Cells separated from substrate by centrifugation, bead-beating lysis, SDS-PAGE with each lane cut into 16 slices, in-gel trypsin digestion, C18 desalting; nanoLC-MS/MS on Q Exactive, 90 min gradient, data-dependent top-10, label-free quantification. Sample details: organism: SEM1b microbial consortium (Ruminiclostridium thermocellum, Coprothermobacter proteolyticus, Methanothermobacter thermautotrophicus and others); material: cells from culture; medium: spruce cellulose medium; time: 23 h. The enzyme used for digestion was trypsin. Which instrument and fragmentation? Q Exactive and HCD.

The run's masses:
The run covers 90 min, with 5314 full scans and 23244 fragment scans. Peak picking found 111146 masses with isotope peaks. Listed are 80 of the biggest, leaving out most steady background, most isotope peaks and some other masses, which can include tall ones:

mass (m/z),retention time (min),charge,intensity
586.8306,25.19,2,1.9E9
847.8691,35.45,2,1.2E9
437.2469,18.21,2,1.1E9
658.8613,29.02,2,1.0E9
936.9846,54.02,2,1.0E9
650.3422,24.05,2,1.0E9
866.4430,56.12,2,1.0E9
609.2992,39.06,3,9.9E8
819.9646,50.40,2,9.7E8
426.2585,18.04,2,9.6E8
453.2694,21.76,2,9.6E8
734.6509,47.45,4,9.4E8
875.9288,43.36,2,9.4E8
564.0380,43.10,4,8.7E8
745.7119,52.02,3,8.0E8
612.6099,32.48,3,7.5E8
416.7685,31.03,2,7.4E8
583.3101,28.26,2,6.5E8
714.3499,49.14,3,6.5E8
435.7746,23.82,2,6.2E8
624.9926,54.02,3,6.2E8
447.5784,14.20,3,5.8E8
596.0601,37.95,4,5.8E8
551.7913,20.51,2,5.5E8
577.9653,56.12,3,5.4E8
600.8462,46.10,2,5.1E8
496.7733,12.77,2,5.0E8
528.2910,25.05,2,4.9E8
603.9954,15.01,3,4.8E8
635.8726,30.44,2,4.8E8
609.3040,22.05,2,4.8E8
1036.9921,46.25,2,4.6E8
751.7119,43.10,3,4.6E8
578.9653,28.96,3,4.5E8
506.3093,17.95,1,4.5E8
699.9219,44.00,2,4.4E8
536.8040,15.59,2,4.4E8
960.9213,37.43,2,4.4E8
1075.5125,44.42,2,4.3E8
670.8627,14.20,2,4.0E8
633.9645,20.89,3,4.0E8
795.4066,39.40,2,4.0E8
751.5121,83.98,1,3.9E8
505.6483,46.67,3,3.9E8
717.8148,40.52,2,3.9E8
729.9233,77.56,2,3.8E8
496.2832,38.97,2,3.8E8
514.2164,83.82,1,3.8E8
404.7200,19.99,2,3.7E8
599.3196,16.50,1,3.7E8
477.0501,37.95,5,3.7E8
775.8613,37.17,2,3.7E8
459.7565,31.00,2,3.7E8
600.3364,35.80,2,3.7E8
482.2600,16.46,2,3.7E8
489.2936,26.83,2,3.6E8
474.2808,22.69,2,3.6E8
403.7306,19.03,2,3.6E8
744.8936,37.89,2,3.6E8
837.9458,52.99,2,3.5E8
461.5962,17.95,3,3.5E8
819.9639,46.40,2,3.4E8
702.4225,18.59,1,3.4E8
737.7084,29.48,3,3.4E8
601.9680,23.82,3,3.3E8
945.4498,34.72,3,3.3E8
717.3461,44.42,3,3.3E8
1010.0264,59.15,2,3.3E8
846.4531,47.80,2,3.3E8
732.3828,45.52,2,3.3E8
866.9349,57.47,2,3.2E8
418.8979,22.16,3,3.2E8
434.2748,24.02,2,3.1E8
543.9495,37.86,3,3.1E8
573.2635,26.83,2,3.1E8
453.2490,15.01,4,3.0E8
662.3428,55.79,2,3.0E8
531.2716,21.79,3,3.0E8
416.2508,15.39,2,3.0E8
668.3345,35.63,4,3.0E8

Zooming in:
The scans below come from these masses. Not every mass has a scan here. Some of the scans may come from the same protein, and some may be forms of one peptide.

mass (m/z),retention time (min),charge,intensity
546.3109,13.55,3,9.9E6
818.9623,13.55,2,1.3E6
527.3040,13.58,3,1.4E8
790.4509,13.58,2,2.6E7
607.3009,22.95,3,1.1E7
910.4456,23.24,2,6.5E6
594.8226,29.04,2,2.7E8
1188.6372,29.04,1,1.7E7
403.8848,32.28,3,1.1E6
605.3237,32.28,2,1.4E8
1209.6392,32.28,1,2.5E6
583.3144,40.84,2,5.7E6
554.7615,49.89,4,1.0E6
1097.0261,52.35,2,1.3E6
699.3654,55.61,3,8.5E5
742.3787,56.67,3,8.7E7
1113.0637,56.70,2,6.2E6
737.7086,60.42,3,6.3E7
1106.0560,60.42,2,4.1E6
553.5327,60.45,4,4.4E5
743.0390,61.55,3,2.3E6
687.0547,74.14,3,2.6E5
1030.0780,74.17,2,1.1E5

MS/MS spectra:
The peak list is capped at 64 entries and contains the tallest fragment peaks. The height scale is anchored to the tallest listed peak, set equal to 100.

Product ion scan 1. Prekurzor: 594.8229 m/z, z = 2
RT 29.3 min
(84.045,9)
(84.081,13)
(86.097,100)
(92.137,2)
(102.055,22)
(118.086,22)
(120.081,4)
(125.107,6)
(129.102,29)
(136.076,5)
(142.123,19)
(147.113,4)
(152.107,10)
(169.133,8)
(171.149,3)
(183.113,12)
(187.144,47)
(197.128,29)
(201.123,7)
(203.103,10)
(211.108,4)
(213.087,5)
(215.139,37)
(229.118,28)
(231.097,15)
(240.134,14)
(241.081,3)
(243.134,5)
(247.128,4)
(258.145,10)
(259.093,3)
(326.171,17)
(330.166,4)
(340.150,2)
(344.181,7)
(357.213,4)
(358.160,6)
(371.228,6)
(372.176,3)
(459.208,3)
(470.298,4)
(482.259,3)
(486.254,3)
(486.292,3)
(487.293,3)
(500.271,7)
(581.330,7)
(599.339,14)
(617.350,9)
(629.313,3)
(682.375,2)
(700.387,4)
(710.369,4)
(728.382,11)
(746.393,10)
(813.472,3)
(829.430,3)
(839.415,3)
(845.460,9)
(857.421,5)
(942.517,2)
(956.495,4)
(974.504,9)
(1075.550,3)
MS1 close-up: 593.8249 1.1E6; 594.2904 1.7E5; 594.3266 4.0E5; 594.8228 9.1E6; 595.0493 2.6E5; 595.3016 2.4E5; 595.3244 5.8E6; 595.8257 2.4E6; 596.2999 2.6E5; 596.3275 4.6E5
Peak annotations:
mz,ion
118.086,y1 +V
247.128,y2 +E
617.350,y5 +KIE
746.393,y6 +E
845.460,y7 +V
974.504,y8 +E
1075.550,y9 +T
215.139,b2 +LT
344.181,b3 +E
700.387,b6 +VEK
813.472,b7 +I
942.517,b8 +E
229.118,y2-H2O
358.160,y3-H2O
599.339,y5-H2O
728.382,y6-H2O
956.495,y8-H2O
197.128,b2-H2O
326.171,b3-H2O
682.375,b6-H2O
187.144,a2
203.103,int(TE-CO)
213.087,int(TE-H2O)
231.097,int(TE)
240.134,int(EK-H2O)
241.081,int(EE-H2O)
243.134,int(IE)
258.145,int(EK)
259.093,int(EE)
330.166,int(TEV)
357.213,int(VEK)
371.228,int(EKI)
372.176,int(IEE)
459.208,int(TEVE)
470.298,int(VEKI)
486.254,int(EVEK)
500.271,int(EKIE)
84.045,immonium E-H2O
84.081,immonium K-NH3
86.097,immonium L/I
102.055,immonium E
Peptide call: LTEVEKIEEV - 0.99

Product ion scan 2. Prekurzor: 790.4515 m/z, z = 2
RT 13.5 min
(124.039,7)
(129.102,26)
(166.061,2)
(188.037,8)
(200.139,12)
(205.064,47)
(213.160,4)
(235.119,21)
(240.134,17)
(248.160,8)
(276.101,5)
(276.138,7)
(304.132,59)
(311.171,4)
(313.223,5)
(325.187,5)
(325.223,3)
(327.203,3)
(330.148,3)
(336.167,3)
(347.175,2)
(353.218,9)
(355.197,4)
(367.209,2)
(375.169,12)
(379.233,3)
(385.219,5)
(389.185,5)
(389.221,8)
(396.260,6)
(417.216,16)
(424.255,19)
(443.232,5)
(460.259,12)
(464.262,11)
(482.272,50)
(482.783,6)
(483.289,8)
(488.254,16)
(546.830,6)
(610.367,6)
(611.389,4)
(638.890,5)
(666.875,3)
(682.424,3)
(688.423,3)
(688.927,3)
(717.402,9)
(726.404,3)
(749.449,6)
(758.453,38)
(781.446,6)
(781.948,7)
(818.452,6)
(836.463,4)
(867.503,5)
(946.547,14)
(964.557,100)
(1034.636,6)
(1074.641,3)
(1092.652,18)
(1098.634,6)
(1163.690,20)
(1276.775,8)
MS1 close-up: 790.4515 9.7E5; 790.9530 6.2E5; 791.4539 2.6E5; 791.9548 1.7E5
Peak annotations:
mz,ion
248.160,y2 +TK
385.219,y3 +H
482.272,y4 +P
610.367,y5 +K
867.503,y8 +GSI
964.557,y9 +P
482.783,y9++
1092.652,y10 +K
546.830,y10++
1163.690,y11 +A
1276.775,y12 +L
638.890,y12++
688.423,y13++ +V
205.064,b2 +GM[+15.9949]
304.132,b3 +V
417.216,b4 +L
488.254,b5 +A
1098.634,b11
666.875,b13++ +PH
717.402,b14++ +T
129.102,y1-H2O
367.209,y3-H2O
464.262,y4-H2O
946.547,y9-H2O
1074.641,y10-H2O
240.134,b3-CH4SO
353.218,b4-CH4SO
424.255,b5-CH4SO
1034.636,b11-CH4SO
276.138,a3
389.221,a4
460.259,a5
758.453,precursor-CH4SO++
781.446,precursor-H2O++
200.139,int(AK)
213.160,int(VL)
235.119,int(PH)
313.223,int(LAK)
336.167,int(PHT)
355.197,int(PGSI)
483.289,int(PGSIK)
688.927,y13++ iso1
781.948,precursor-H2O++ iso1
Peptide call: GM[+15.9949]VLAKPGSIKPHTK - 0.99

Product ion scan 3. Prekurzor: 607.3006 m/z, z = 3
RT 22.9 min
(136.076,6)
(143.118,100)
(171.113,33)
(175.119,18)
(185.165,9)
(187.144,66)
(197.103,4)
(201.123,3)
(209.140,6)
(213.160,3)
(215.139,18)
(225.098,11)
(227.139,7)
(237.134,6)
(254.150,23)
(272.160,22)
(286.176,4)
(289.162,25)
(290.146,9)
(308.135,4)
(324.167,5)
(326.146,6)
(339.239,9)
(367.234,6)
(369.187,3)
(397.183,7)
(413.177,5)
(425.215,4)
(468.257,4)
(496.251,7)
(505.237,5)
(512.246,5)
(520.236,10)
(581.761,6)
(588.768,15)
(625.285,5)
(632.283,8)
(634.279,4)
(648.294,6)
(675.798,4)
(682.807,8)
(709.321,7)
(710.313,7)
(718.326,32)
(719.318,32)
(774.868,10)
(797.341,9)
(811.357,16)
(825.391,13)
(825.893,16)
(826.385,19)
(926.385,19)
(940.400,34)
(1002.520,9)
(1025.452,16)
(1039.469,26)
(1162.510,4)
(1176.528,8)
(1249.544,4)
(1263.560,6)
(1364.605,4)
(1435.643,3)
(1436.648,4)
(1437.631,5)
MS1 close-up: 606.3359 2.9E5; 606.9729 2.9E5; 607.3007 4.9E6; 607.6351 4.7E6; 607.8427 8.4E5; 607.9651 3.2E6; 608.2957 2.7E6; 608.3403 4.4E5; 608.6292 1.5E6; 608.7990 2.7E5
Peak annotations:
mz,ion
175.119,y1 +R
289.162,y2 +N
648.294,y5 +ETE
811.357,y6 +Y
940.400,y7 +E
1039.469,y8 +V
520.236,y8++
1176.528,y9 +H
588.768,y9++
1263.560,y10 +S
632.283,y10++
1364.605,y11 +T
682.807,y11++
1435.643,y12 +A
718.326,y12++
774.868,y13++ +I
825.391,y14++ +T
171.113,b2 +GI
272.160,b3 +T
709.321,y12-H2O++
254.150,b3-H2O
367.234,b4-H2O
143.118,a2
187.144,int(IT-CO)
197.103,int(SH-CO)
209.140,int(HV-CO)
215.139,int(IT)
225.098,int(SH)
237.134,int(HV)
286.176,int(TIA)
308.135,int(TSH-H2O)
324.167,int(SHV)
326.146,int(TSH)
397.183,int(ATSH)
425.215,int(TSHV)
136.076,immonium Y
825.893,y14++ iso1
1436.648,y12 iso1
Peptide call: GITIATSHVEYETENR - 0.99

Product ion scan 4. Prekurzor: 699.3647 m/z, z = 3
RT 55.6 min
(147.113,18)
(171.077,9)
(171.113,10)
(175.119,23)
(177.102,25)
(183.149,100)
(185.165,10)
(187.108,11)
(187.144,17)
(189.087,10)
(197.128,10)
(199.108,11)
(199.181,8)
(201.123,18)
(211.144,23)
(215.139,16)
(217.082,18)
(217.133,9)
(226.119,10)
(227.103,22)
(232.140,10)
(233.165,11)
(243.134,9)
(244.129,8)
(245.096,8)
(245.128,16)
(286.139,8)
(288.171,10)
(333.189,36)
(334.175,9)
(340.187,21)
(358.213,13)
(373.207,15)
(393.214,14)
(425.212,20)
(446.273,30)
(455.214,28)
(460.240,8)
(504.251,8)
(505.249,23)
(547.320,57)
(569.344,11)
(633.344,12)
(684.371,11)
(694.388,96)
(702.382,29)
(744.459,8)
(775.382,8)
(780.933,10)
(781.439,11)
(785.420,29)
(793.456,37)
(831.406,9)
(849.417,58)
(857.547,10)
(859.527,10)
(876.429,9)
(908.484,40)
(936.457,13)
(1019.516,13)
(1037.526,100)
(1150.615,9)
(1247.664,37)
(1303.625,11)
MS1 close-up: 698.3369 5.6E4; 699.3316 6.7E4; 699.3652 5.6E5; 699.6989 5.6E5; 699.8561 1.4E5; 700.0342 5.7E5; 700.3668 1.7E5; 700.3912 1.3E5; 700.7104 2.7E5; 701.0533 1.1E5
Peak annotations:
mz,ion
175.119,y1 +R
232.140,y2 +G
333.189,y3 +T
446.273,y4 +I
547.320,y5 +T
694.388,y6 +F
793.456,y7 +V
908.484,y8 +D
1037.526,y9 +E
1150.615,y10 +I
1247.664,y11 +P
217.082,b2 +TD
702.382,b6
849.417,b7 +M[+15.9949]
425.212,b7++
1303.625,b11
775.382,b13++ +VF
1019.516,y9-H2O
684.371,b6-H2O
785.420,b7-CH4SO
831.406,b7-H2O
189.087,a2
183.149,int(PI-CO)
187.144,int(TI-CO)
197.128,int(TI-H2O)
211.144,int(PI)
215.139,int(TI)
217.133,int(PF-CO)
243.134,int(IE)
244.129,int(DK)
245.096,int(M[+15.9949]P)
245.128,int(PF)
340.187,int(PIE)
358.213,int(PFL)
373.207,int(TITG)
455.214,int(PIED)
505.249,int(PFLM[+15.9949])
Peptide call: TDKPFLM[+15.9949]PIEDVFTITGR - 0.99

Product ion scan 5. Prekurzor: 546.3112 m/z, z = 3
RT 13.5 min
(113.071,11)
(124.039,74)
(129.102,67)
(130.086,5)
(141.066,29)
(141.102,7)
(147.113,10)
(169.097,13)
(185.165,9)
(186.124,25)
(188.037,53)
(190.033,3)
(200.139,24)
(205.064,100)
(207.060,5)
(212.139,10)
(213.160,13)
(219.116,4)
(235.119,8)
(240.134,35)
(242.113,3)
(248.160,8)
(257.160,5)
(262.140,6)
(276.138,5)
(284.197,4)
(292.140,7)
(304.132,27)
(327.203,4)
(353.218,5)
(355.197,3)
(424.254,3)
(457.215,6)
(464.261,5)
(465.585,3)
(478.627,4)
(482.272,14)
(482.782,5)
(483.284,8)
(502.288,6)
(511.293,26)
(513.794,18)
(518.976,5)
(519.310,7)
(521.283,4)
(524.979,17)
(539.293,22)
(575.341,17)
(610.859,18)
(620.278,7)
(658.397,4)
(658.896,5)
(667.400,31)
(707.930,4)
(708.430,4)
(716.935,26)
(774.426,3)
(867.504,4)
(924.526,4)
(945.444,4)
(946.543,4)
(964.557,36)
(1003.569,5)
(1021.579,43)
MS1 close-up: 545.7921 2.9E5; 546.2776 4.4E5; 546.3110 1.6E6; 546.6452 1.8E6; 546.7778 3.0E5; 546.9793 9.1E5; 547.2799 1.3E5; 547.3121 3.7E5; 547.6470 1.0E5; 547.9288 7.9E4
Peak annotations:
mz,ion
147.113,y1 +K
248.160,y2 +T
482.272,y4 +PH
867.504,y7 +SIK[+57.0215]
924.526,y8 +G
1021.579,y9 +P
511.293,y9++
575.341,y10++ +K
610.859,y11++ +A
716.935,y13++ +VL
205.064,b2 +GM[+15.9949]
304.132,b3 +V
129.102,y1-H2O
130.086,y1-NH3
464.261,y4-H2O
1003.569,y9-H2O
502.288,y9-H2O++
658.397,y12-H2O++
707.930,y13-H2O++
141.066,b2-CH4SO
240.134,b3-CH4SO
353.218,b4-CH4SO
424.254,b5-CH4SO
276.138,a3
524.979,precursor-CH4SO+++
242.113,int(PGS)
284.197,int(VLA)
355.197,int(PGSI)
521.283,int(K[+57.0215]PHT)
658.896,y12-H2O++ iso1
708.430,y13-H2O++ iso1
Peptide call: GM[+15.9949]VLAKPGSIK[+57.0215]PHTK - 0.40 / GM[+15.9949]VLAKPGSIKPH[+57.0215]TK - 0.30 / something else - 0.30
The peaks do not settle the modification site.

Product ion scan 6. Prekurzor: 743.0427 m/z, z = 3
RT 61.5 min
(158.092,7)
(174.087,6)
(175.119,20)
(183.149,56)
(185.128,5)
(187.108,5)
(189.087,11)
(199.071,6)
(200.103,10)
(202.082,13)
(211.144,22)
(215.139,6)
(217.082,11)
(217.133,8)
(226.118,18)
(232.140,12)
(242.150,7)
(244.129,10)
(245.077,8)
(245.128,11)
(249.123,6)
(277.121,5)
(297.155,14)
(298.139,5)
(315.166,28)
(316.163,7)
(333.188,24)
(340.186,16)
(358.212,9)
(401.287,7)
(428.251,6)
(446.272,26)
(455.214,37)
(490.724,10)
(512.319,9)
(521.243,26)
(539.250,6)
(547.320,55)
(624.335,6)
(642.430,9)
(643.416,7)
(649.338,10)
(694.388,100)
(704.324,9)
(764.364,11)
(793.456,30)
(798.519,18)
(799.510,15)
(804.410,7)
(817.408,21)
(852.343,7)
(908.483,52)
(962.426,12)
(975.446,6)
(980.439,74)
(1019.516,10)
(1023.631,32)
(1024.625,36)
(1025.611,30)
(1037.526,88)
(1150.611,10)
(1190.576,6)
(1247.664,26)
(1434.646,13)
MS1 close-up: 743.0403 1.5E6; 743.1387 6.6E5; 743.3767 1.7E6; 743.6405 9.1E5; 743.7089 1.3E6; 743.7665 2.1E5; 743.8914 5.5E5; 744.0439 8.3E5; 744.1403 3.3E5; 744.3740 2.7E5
Relative to scan 4, this peptide measures about 131.03 Da heavier. Recurring here: that scan's y4, y5, y6, y7, y8, y9, y10 and y11. Shifted by that mass, divided by the ion's charge: scan 4's b7 to 980.439 (b8 here), b7++ to 490.724 (b8++ here), b11 to 1434.646 (b12 here).
Peak annotations:
mz,ion
175.119,y1 +R
232.140,y2 +G
333.188,y3 +T
446.272,y4 +I
547.320,y5 +T
694.388,y6 +F
793.456,y7 +V
908.483,y8 +D
1037.526,y9 +E
1150.611,y10 +I
1247.664,y11 +P
624.335,y11++
217.082,b2 +DT
704.324,b6
817.408,b7 +L
980.439,b8 +M[+31.9898]
490.724,b8++
539.250,b9++ +P
1190.576,b10 +I
1434.646,b12 +ED
158.092,y1-NH3
316.163,y3-NH3
1019.516,y9-H2O
199.071,b2-H2O
962.426,b8-H2O
189.087,a2
183.149,int(PI-CO)
211.144,int(PI)
215.139,int(TI)
217.133,int(PF-CO)
244.129,int(DK)
245.077,int(ED)
245.128,int(PF)
249.123,int(FT)
277.121,int(LM[+31.9898])
340.186,int(PIE)
358.212,int(PFL)
455.214,int(PIED)
521.243,int(PFLM[+31.9898])
Peptide call: DTDKPFLM[+31.9898]PIEDVFTITGR - 0.90

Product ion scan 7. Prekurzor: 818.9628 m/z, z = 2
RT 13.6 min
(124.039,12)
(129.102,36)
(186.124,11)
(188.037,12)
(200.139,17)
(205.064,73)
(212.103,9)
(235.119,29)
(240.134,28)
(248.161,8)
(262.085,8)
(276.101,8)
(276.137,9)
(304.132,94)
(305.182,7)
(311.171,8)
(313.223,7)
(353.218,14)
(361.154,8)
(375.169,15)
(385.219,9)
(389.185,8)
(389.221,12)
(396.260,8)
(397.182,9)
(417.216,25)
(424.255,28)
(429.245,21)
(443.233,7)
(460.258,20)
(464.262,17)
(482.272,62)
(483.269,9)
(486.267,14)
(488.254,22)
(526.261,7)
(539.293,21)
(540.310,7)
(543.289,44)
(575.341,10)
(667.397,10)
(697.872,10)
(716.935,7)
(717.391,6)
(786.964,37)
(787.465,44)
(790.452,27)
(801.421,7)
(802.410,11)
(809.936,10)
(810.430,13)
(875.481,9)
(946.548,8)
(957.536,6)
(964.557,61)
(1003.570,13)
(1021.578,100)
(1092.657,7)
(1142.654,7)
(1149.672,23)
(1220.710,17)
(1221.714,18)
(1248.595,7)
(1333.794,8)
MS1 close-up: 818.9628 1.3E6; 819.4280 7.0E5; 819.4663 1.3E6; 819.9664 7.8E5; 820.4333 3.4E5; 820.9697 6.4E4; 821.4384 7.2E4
Peak annotations:
mz,ion
248.161,y2 +TK
385.219,y3 +H
482.272,y4 +P
964.557,y9
1149.672,y10 +K[+57.0215]
575.341,y10++
1220.710,y11 +A
1333.794,y12 +L
667.397,y12++
716.935,y13++ +V
790.452,y14++ +M[+15.9949]
205.064,b2 +GM[+15.9949]
304.132,b3 +V
417.216,b4 +L
488.254,b5 +A
129.102,y1-H2O
464.262,y4-H2O
946.548,y9-H2O
240.134,b3-CH4SO
353.218,b4-CH4SO
424.255,b5-CH4SO
276.137,a3
389.221,a4
460.258,a5
786.964,precursor-CH4SO++
235.119,int(PH)
787.465,precursor-CH4SO++ iso1
1221.714,y11 iso1
Peptide call: GM[+15.9949]VLAK[+57.0215]PGSIKPHTK - 0.40 / GM[+15.9949]VLAKPGSIK[+57.0215]PHTK - 0.30 / something else - 0.30
The peaks do not settle the modification site.

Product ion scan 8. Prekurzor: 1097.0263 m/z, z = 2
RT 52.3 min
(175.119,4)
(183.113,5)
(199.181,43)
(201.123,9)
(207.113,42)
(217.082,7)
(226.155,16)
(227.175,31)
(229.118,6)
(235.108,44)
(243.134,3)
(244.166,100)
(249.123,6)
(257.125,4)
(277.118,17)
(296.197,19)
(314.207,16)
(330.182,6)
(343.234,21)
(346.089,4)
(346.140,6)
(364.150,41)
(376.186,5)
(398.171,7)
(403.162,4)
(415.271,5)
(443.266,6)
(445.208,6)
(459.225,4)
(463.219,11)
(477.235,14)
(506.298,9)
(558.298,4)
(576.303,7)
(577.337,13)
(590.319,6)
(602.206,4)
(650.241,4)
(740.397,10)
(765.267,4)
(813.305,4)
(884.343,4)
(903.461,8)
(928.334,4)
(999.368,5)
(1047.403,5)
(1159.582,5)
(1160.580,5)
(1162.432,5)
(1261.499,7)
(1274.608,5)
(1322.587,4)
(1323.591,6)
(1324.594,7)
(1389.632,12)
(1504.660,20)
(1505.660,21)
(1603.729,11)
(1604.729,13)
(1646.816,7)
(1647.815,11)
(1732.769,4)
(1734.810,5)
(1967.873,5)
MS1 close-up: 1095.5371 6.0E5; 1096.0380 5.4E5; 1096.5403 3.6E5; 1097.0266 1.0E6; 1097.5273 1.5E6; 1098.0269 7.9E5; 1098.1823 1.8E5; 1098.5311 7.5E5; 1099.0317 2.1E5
Peak annotations:
mz,ion
244.166,y2 +PK
343.234,y3 +V
506.298,y4 +Y
577.337,y5 +A
740.397,y6 +Y
903.461,y7 +Y
1159.582,y9 +QQ
1274.608,y10 +D
1389.632,y11 +N[+0.9840]
1504.660,y12 +D
1603.729,y13 +V
1732.769,y14 +E
227.175,b2 +LI
314.207,b3 +S
590.319,b5 +FE
226.155,y2-H2O
296.197,b3-H2O
443.266,b4-H2O
199.181,a2
183.113,int(IS-H2O)
201.123,int(IS)
207.113,int(SF-CO)
229.118,int(EV)
235.108,int(SF)
249.123,int(FE-CO)
257.125,int(QQ)
277.118,int(FE)
346.089,int(DN[+0.9840]D)
346.140,int(SFE-H2O)
364.150,int(SFE)
376.186,int(FEV)
398.171,int(YYA)
463.219,int(SFEV)
477.235,int(ISFE)
1160.580,y9 iso1
1505.660,y12 iso1
1604.729,y13 iso1
Peptide call: LISFEVDN[+0.9840]DQQYYAYVPK - 0.95

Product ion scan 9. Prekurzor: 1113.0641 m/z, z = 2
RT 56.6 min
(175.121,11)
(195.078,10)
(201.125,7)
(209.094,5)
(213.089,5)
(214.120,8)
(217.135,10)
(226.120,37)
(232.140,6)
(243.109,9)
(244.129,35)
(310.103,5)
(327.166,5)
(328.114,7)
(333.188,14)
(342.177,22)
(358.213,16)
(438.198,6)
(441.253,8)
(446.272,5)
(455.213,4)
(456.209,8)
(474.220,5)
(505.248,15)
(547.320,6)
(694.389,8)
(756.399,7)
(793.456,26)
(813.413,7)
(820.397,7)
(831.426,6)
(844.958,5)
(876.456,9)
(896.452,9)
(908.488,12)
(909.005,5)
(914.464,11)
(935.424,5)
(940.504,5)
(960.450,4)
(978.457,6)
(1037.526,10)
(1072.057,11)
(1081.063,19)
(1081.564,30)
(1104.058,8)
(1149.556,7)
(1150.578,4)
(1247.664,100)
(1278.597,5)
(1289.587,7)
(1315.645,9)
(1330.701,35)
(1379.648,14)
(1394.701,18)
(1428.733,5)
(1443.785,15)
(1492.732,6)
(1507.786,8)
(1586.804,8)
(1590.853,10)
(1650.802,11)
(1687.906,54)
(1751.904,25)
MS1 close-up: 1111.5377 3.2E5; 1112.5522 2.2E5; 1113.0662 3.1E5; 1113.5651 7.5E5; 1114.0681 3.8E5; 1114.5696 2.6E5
Peak annotations: -
Peptide call: unassigned

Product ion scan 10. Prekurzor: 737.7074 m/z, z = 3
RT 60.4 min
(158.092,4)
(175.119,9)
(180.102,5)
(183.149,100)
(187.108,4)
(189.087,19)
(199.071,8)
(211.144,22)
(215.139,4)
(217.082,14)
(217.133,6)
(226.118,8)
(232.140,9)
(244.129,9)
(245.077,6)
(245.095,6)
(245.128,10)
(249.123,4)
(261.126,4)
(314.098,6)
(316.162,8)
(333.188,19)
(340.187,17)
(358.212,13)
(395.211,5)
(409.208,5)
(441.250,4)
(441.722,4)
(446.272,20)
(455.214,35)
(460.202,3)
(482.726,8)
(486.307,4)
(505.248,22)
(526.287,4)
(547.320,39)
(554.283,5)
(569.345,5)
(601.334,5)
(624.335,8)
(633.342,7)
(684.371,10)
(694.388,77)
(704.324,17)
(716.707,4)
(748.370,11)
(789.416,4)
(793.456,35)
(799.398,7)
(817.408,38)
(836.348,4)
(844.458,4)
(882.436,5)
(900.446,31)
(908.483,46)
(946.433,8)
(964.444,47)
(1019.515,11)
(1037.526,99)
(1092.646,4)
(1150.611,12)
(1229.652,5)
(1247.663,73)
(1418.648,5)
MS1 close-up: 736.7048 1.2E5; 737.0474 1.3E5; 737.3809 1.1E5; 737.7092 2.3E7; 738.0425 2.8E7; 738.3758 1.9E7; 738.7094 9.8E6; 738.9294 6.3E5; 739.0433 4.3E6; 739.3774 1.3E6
Relative to scan 4, this peptide measures about 115.03 Da heavier. Shared peaks include that scan's y4, y5, y6, y7, y8, y9, y10 and y11. Shifted by that mass, divided by the ion's charge: that scan's b6 to 817.408 (b7 here), b7 to 964.444 (b8 here), b7++ to 482.726 (b8++ here), b11 to 1418.648 (b12 here).
Peak annotations:
mz,ion
175.119,y1 +R
232.140,y2 +G
333.188,y3 +T
446.272,y4 +I
547.320,y5 +T
694.388,y6 +F
793.456,y7 +V
908.483,y8 +D
1037.526,y9 +E
1150.611,y10 +I
1247.663,y11 +P
624.335,y11++
217.082,b2 +DT
460.202,b4 +DK
704.324,b6 +PF
817.408,b7 +L
409.208,b7++
964.444,b8 +M[+15.9949]
482.726,b8++
1418.648,b12
158.092,y1-NH3
316.162,y3-NH3
1019.515,y9-H2O
1229.652,y11-H2O
199.071,b2-H2O
314.098,b3-H2O
799.398,b7-H2O
900.446,b8-CH4SO
946.433,b8-H2O
189.087,a2
789.416,a7
183.149,int(PI-CO)
211.144,int(PI)
215.139,int(TI)
217.133,int(PF-CO)
244.129,int(DK)
245.077,int(ED)
245.095,int(M[+15.9949]P)
245.128,int(PF)
249.123,int(FT)
261.126,int(LM[+15.9949])
340.187,int(PIE)
358.212,int(PFL)
455.214,int(PIED)
486.307,int(KPFL)
505.248,int(PFLM[+15.9949])
554.283,int(PIEDV)
Peptide call: DTDKPFLM[+15.9949]PIEDVFTITGR - 0.99

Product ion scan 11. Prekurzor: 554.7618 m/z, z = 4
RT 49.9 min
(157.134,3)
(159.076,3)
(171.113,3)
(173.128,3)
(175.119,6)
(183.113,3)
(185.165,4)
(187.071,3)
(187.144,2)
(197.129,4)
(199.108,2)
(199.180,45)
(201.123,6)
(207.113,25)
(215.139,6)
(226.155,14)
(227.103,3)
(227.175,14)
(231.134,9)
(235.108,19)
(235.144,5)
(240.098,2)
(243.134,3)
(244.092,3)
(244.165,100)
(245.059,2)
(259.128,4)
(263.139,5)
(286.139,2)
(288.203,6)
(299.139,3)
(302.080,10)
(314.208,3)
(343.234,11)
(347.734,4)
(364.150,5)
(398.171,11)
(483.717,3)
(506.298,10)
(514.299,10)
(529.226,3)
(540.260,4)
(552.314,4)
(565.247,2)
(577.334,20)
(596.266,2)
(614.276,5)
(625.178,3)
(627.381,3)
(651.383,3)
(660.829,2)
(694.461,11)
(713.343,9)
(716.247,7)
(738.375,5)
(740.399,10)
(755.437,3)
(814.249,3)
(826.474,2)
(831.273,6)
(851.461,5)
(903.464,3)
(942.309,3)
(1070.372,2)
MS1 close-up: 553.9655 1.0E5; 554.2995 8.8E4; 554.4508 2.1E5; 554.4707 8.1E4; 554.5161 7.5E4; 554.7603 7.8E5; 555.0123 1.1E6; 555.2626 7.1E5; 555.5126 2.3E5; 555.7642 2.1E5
Relative to scan 8, this peptide measures about 22.98 Da heavier. Shared peaks include that scan's b2, b3, y2, y3, y4, y5, y6 and y7.
Peak annotations:
mz,ion
244.165,y2 +PK
343.234,y3 +V
506.298,y4 +Y
577.334,y5 +A
740.399,y6 +Y
903.464,y7 +Y
227.175,b2 +LI
314.208,b3 +S
614.276,b5 +FE[+23.9581]
713.343,b6 +V
226.155,y2-H2O
596.266,b5-H2O
199.180,a2
173.128,int(IS-CO)
183.113,int(IS-H2O)
197.129,int(VP)
201.123,int(IS)
207.113,int(SF-CO)
235.108,int(SF)
235.144,int(YV-CO)
244.092,int(DQ)
263.139,int(YV)
398.171,int(YYA)
Peptide call: LISFEVDNDQQYYAYVPK plus an aluminium ion in place of three protons (+23.958 Da), site not determined - 0.90

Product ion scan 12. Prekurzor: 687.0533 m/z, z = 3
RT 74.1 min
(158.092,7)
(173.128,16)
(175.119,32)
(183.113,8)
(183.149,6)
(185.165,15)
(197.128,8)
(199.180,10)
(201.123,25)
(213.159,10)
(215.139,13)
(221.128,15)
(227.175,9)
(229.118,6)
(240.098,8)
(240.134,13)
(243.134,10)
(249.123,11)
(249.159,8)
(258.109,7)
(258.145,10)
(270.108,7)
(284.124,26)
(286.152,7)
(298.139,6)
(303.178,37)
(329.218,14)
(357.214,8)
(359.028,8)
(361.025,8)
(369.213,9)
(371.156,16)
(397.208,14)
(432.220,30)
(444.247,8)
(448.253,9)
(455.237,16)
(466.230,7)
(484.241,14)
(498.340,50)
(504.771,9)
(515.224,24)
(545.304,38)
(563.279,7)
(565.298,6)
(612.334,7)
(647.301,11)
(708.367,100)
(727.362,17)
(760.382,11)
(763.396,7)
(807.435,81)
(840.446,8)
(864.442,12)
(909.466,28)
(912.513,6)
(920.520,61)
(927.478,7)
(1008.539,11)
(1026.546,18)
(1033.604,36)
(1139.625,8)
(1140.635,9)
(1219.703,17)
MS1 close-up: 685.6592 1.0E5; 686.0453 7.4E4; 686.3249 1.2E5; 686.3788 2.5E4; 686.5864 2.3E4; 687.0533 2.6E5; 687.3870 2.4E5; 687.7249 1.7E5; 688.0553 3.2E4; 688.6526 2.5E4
Peak annotations:
mz,ion
175.119,y1 +R
303.178,y2 +Q
432.220,y3 +E
545.304,y4 +L
708.367,y5 +Y
807.435,y6 +V
920.520,y7 +L
1033.604,y8 +L
1219.703,y10 +SV
201.123,b2 +IS
258.145,b3 +G
357.214,b4 +V
444.247,b5 +S
612.334,b7 +PA
727.362,b8 +D
840.446,b9 +I
927.478,b10 +S
1026.546,b11 +V
1139.625,b12 +L
158.092,y1-NH3
286.152,y2-NH3
183.113,b2-H2O
240.134,b3-H2O
909.466,b10-H2O
1008.539,b11-H2O
173.128,a2
329.218,a4
185.165,int(VL-CO)
199.180,int(LL-CO)
213.159,int(VL)
215.139,int(LE-CO)
227.175,int(LL)
229.118,int(DI)
240.098,int(EQ-H2O)
243.134,int(LE)
258.109,int(EQ)
284.124,int(PAD)
371.156,int(SPAD)
397.208,int(PADI)
484.241,int(PADIS)
1140.635,b12 iso1
Peptide call: ISGVSPADISVLLVYLEQR - 0.99

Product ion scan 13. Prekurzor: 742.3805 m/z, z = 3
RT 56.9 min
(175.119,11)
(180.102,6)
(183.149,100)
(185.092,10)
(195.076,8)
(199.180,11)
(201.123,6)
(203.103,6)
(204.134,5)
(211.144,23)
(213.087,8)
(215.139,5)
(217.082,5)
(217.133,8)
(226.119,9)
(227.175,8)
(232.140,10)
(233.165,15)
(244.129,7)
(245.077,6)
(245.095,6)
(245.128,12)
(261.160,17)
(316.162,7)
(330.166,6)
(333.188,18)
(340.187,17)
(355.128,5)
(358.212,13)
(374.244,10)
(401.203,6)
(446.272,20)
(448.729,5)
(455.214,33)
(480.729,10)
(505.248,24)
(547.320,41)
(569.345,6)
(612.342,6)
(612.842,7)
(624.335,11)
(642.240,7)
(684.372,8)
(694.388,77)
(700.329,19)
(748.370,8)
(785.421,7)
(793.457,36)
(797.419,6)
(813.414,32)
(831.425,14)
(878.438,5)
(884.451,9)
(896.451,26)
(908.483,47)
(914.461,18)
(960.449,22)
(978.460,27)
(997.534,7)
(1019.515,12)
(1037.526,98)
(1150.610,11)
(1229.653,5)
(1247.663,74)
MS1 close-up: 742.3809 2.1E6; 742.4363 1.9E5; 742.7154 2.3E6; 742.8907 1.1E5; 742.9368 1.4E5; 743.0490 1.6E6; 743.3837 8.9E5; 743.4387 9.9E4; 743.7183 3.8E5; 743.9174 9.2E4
Peak annotations: -
Peptide call: no peptide assigned

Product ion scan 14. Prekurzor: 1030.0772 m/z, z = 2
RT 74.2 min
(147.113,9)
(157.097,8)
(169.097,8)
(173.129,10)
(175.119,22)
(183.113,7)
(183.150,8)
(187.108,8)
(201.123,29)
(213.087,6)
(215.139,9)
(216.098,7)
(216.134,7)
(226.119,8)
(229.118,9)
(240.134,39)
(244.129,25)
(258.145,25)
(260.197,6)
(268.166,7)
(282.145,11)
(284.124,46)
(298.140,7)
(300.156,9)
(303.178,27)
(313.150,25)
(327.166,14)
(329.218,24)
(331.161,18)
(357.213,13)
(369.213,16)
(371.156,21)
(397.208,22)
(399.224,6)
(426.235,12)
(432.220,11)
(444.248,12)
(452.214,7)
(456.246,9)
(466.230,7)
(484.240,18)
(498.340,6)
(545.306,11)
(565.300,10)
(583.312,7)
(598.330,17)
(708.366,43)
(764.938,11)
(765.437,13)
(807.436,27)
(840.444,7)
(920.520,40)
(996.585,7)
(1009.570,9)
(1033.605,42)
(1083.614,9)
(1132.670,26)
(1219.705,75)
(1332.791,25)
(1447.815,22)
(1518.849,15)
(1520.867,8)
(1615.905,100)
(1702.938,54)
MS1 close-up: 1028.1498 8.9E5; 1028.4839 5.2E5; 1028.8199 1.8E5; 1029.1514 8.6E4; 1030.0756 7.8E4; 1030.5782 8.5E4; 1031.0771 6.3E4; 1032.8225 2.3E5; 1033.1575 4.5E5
The same neutral mass as scan 12, in a different charge state and at about the same time. Shared peaks include that scan's y2, y3, y4, y5, y6, y7, y8 and y10.
Peak annotations:
mz,ion
175.119,y1 +R
303.178,y2 +Q
432.220,y3 +E
545.306,y4 +L
708.366,y5 +Y
807.436,y6 +V
920.520,y7 +L
1033.605,y8 +L
1132.670,y9 +V
1219.705,y10 +S
1332.791,y11 +I
1447.815,y12 +D
1518.849,y13 +A
1615.905,y14 +P
1702.938,y15 +S
201.123,b2 +IS
258.145,b3 +G
357.213,b4 +V
444.248,b5 +S
840.444,b9
183.113,b2-H2O
240.134,b3-H2O
426.235,b5-H2O
173.129,a2
329.218,a4
157.097,int(GV)
169.097,int(PA)
187.108,int(VS)
226.119,int(SGV-H2O)
229.118,int(DI)
244.129,int(SGV)
284.124,int(PAD)
300.156,int(ADI)
331.161,int(SGVS)
371.156,int(SPAD)
397.208,int(PADI)
484.240,int(PADIS)
583.312,int(PADISV)
Peptide call: ISGVSPADISVLLVYLEQR - 0.99

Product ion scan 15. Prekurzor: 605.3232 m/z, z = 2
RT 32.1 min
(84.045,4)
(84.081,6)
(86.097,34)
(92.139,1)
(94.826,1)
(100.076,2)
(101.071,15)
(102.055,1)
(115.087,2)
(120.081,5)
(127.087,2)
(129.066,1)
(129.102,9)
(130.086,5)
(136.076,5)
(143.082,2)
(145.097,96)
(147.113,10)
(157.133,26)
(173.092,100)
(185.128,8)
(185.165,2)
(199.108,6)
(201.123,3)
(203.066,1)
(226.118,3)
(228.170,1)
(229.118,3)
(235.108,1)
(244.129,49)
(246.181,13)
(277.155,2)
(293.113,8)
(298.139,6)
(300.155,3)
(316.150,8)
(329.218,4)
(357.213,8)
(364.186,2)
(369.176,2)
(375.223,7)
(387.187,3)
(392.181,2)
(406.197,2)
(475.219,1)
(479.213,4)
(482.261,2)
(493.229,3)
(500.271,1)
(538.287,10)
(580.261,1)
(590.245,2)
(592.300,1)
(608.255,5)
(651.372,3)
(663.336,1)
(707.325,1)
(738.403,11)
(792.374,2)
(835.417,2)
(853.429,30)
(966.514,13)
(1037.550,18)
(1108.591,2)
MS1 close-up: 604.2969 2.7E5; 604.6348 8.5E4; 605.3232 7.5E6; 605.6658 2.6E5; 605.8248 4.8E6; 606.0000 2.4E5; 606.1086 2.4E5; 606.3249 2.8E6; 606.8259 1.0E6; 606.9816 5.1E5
Peak annotations:
mz,ion
147.113,y1 +K
246.181,y2 +V
375.223,y3 +E
538.287,y4 +Y
651.372,y5 +L
738.403,y6 +S
853.429,y7 +D
966.514,y8 +I
1037.550,y9 +A
1108.591,y10 +A
173.092,b2 +TA
244.129,b3 +A
357.213,b4 +I
835.417,b8
129.102,y1-H2O
130.086,y1-NH3
228.170,y2-H2O
226.118,b3-H2O
145.097,a2
329.218,a4
115.087,int(AA-CO)
143.082,int(AA)
157.133,int(AI-CO)
185.128,int(AI)
201.123,int(SL)
203.066,int(DS)
229.118,int(ID)
277.155,int(LY)
293.113,int(YE)
298.139,int(IDS-H2O)
300.155,int(AID)
316.150,int(IDS)
364.186,int(SLY)
387.187,int(AIDS)
392.181,int(YEV)
406.197,int(LYE)
479.213,int(DSLY)
493.229,int(SLYE)
84.045,immonium E-H2O
84.081,immonium K-NH3
86.097,immonium L/I
102.055,immonium E
136.076,immonium Y
Peptide call: TAAIDSLYEVK - 0.99

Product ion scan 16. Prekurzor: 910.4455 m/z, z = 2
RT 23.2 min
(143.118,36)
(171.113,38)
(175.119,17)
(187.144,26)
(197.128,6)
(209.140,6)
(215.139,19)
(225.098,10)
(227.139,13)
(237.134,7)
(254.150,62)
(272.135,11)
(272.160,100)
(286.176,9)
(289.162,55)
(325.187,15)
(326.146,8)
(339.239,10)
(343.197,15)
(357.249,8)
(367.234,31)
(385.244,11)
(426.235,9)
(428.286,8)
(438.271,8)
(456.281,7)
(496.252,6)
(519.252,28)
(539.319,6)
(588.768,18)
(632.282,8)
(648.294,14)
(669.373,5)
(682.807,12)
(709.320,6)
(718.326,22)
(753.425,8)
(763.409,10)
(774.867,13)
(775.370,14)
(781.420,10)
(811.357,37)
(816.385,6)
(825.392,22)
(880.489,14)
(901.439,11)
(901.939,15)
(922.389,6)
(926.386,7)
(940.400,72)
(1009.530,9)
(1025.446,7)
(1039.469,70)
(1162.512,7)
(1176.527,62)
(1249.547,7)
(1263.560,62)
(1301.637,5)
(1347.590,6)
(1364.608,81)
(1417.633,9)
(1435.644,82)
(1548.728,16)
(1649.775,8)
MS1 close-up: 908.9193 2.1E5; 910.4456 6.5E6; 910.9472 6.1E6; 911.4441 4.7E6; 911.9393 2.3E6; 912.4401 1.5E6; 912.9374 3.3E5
Same neutral mass as scan 3, in a different charge state and at about the same time. Shared peaks include scan 3's y10, y10++, y11, y11++, y12, y12++, y13++ and y14++.
Peak annotations:
mz,ion
175.119,y1 +R
289.162,y2 +N
519.252,y4 +TE
648.294,y5 +E
811.357,y6 +Y
940.400,y7 +E
1039.469,y8 +V
1176.527,y9 +H
588.768,y9++
1263.560,y10 +S
632.282,y10++
1364.608,y11 +T
682.807,y11++
1435.644,y12 +A
718.326,y12++
1548.728,y13 +I
774.867,y13++
1649.775,y14 +T
825.392,y14++
171.113,b2 +GI
272.160,b3 +T
385.244,b4 +I
456.281,b5 +A
781.420,b8 +TSH
880.489,b9 +V
1009.530,b10 +E
1301.637,b12 +YE
272.135,y2-NH3
922.389,y7-H2O
1347.590,y11-NH3
1417.633,y12-H2O
709.320,y12-H2O++
816.385,y14-H2O++
254.150,b3-H2O
367.234,b4-H2O
438.271,b5-H2O
539.319,b6-H2O
763.409,b8-H2O
143.118,a2
357.249,a4
428.286,a5
753.425,a8
901.439,precursor-H2O++
901.939,precursor-NH3++
187.144,int(IT-CO)
197.128,int(IT-H2O)
209.140,int(HV-CO)
215.139,int(IT)
225.098,int(SH)
237.134,int(HV)
286.176,int(TIA)
326.146,int(TSH)
775.370,y13++ iso1
Peptide call: GITIATSHVEYETENR - 0.99

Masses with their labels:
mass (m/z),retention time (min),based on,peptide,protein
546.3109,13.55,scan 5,GM[+15.9949]VLAKPGSIK[+57.0215]PHTK (only a guess),"tufA, if the peptide is right"
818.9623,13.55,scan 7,GM[+15.9949]VLAK[+57.0215]PGSIKPHTK (only a guess),"tufA, if the peptide is right"
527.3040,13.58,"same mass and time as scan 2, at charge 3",GM[+15.9949]VLAKPGSIKPHTK,tufA
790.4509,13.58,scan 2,GM[+15.9949]VLAKPGSIKPHTK,tufA
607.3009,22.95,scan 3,GITIATSHVEYETENR,tufA
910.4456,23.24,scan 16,GITIATSHVEYETENR,tufA
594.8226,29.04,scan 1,LTEVEKIEEV,DUF1911 domain-containing protein (A3DEP9)
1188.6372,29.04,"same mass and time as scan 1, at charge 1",LTEVEKIEEV,DUF1911 domain-containing protein (A3DEP9)
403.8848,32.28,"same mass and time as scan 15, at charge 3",TAAIDSLYEVK,DUF1911 domain-containing protein (A3DEP9)
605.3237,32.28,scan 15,TAAIDSLYEVK,DUF1911 domain-containing protein (A3DEP9)
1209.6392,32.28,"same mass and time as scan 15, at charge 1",TAAIDSLYEVK,DUF1911 domain-containing protein (A3DEP9)
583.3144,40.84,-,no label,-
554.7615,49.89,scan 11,"LISFEVDNDQQYYAYVPK and an aluminium ion in place of three protons (+23.958 Da), position not fixed by the fragments",DUF1911 domain-containing protein (A3DEP9)
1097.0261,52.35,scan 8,LISFEVDN[+0.9840]DQQYYAYVPK,DUF1911 domain-containing protein (A3DEP9)
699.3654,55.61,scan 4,TDKPFLM[+15.9949]PIEDVFTITGR,tufA
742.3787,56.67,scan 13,no label,-
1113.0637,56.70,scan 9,no label,-
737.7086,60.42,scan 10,DTDKPFLM[+15.9949]PIEDVFTITGR,tufA
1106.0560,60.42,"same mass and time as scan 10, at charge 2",DTDKPFLM[+15.9949]PIEDVFTITGR,tufA
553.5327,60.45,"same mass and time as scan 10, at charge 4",DTDKPFLM[+15.9949]PIEDVFTITGR,tufA
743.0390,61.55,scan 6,DTDKPFLM[+31.9898]PIEDVFTITGR,tufA
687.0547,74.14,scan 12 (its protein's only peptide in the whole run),ISGVSPADISVLLVYLEQR,mnmG (rests on one peptide)
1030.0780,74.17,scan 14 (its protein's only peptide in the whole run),ISGVSPADISVLLVYLEQR,mnmG (rests on one peptide)

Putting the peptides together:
- Scans 1, 8, 11 and 15: 3 peptides of DUF1911 domain-containing protein (Cthe_1196, A3DEP9, Acetivibrio thermocellus). These scans cover residues 374-412 of its 412 residues.
- Scans 2, 3, 4, 6, 10 and 16: 4 peptides of Elongation factor Tu (tufA, F4LRF2, Tepidanaerobacter acetatoxydans). These scans cover residues 60-75, 211-229 and 296-310 of its 401 residues. Scans 5 and 7 may belong here too.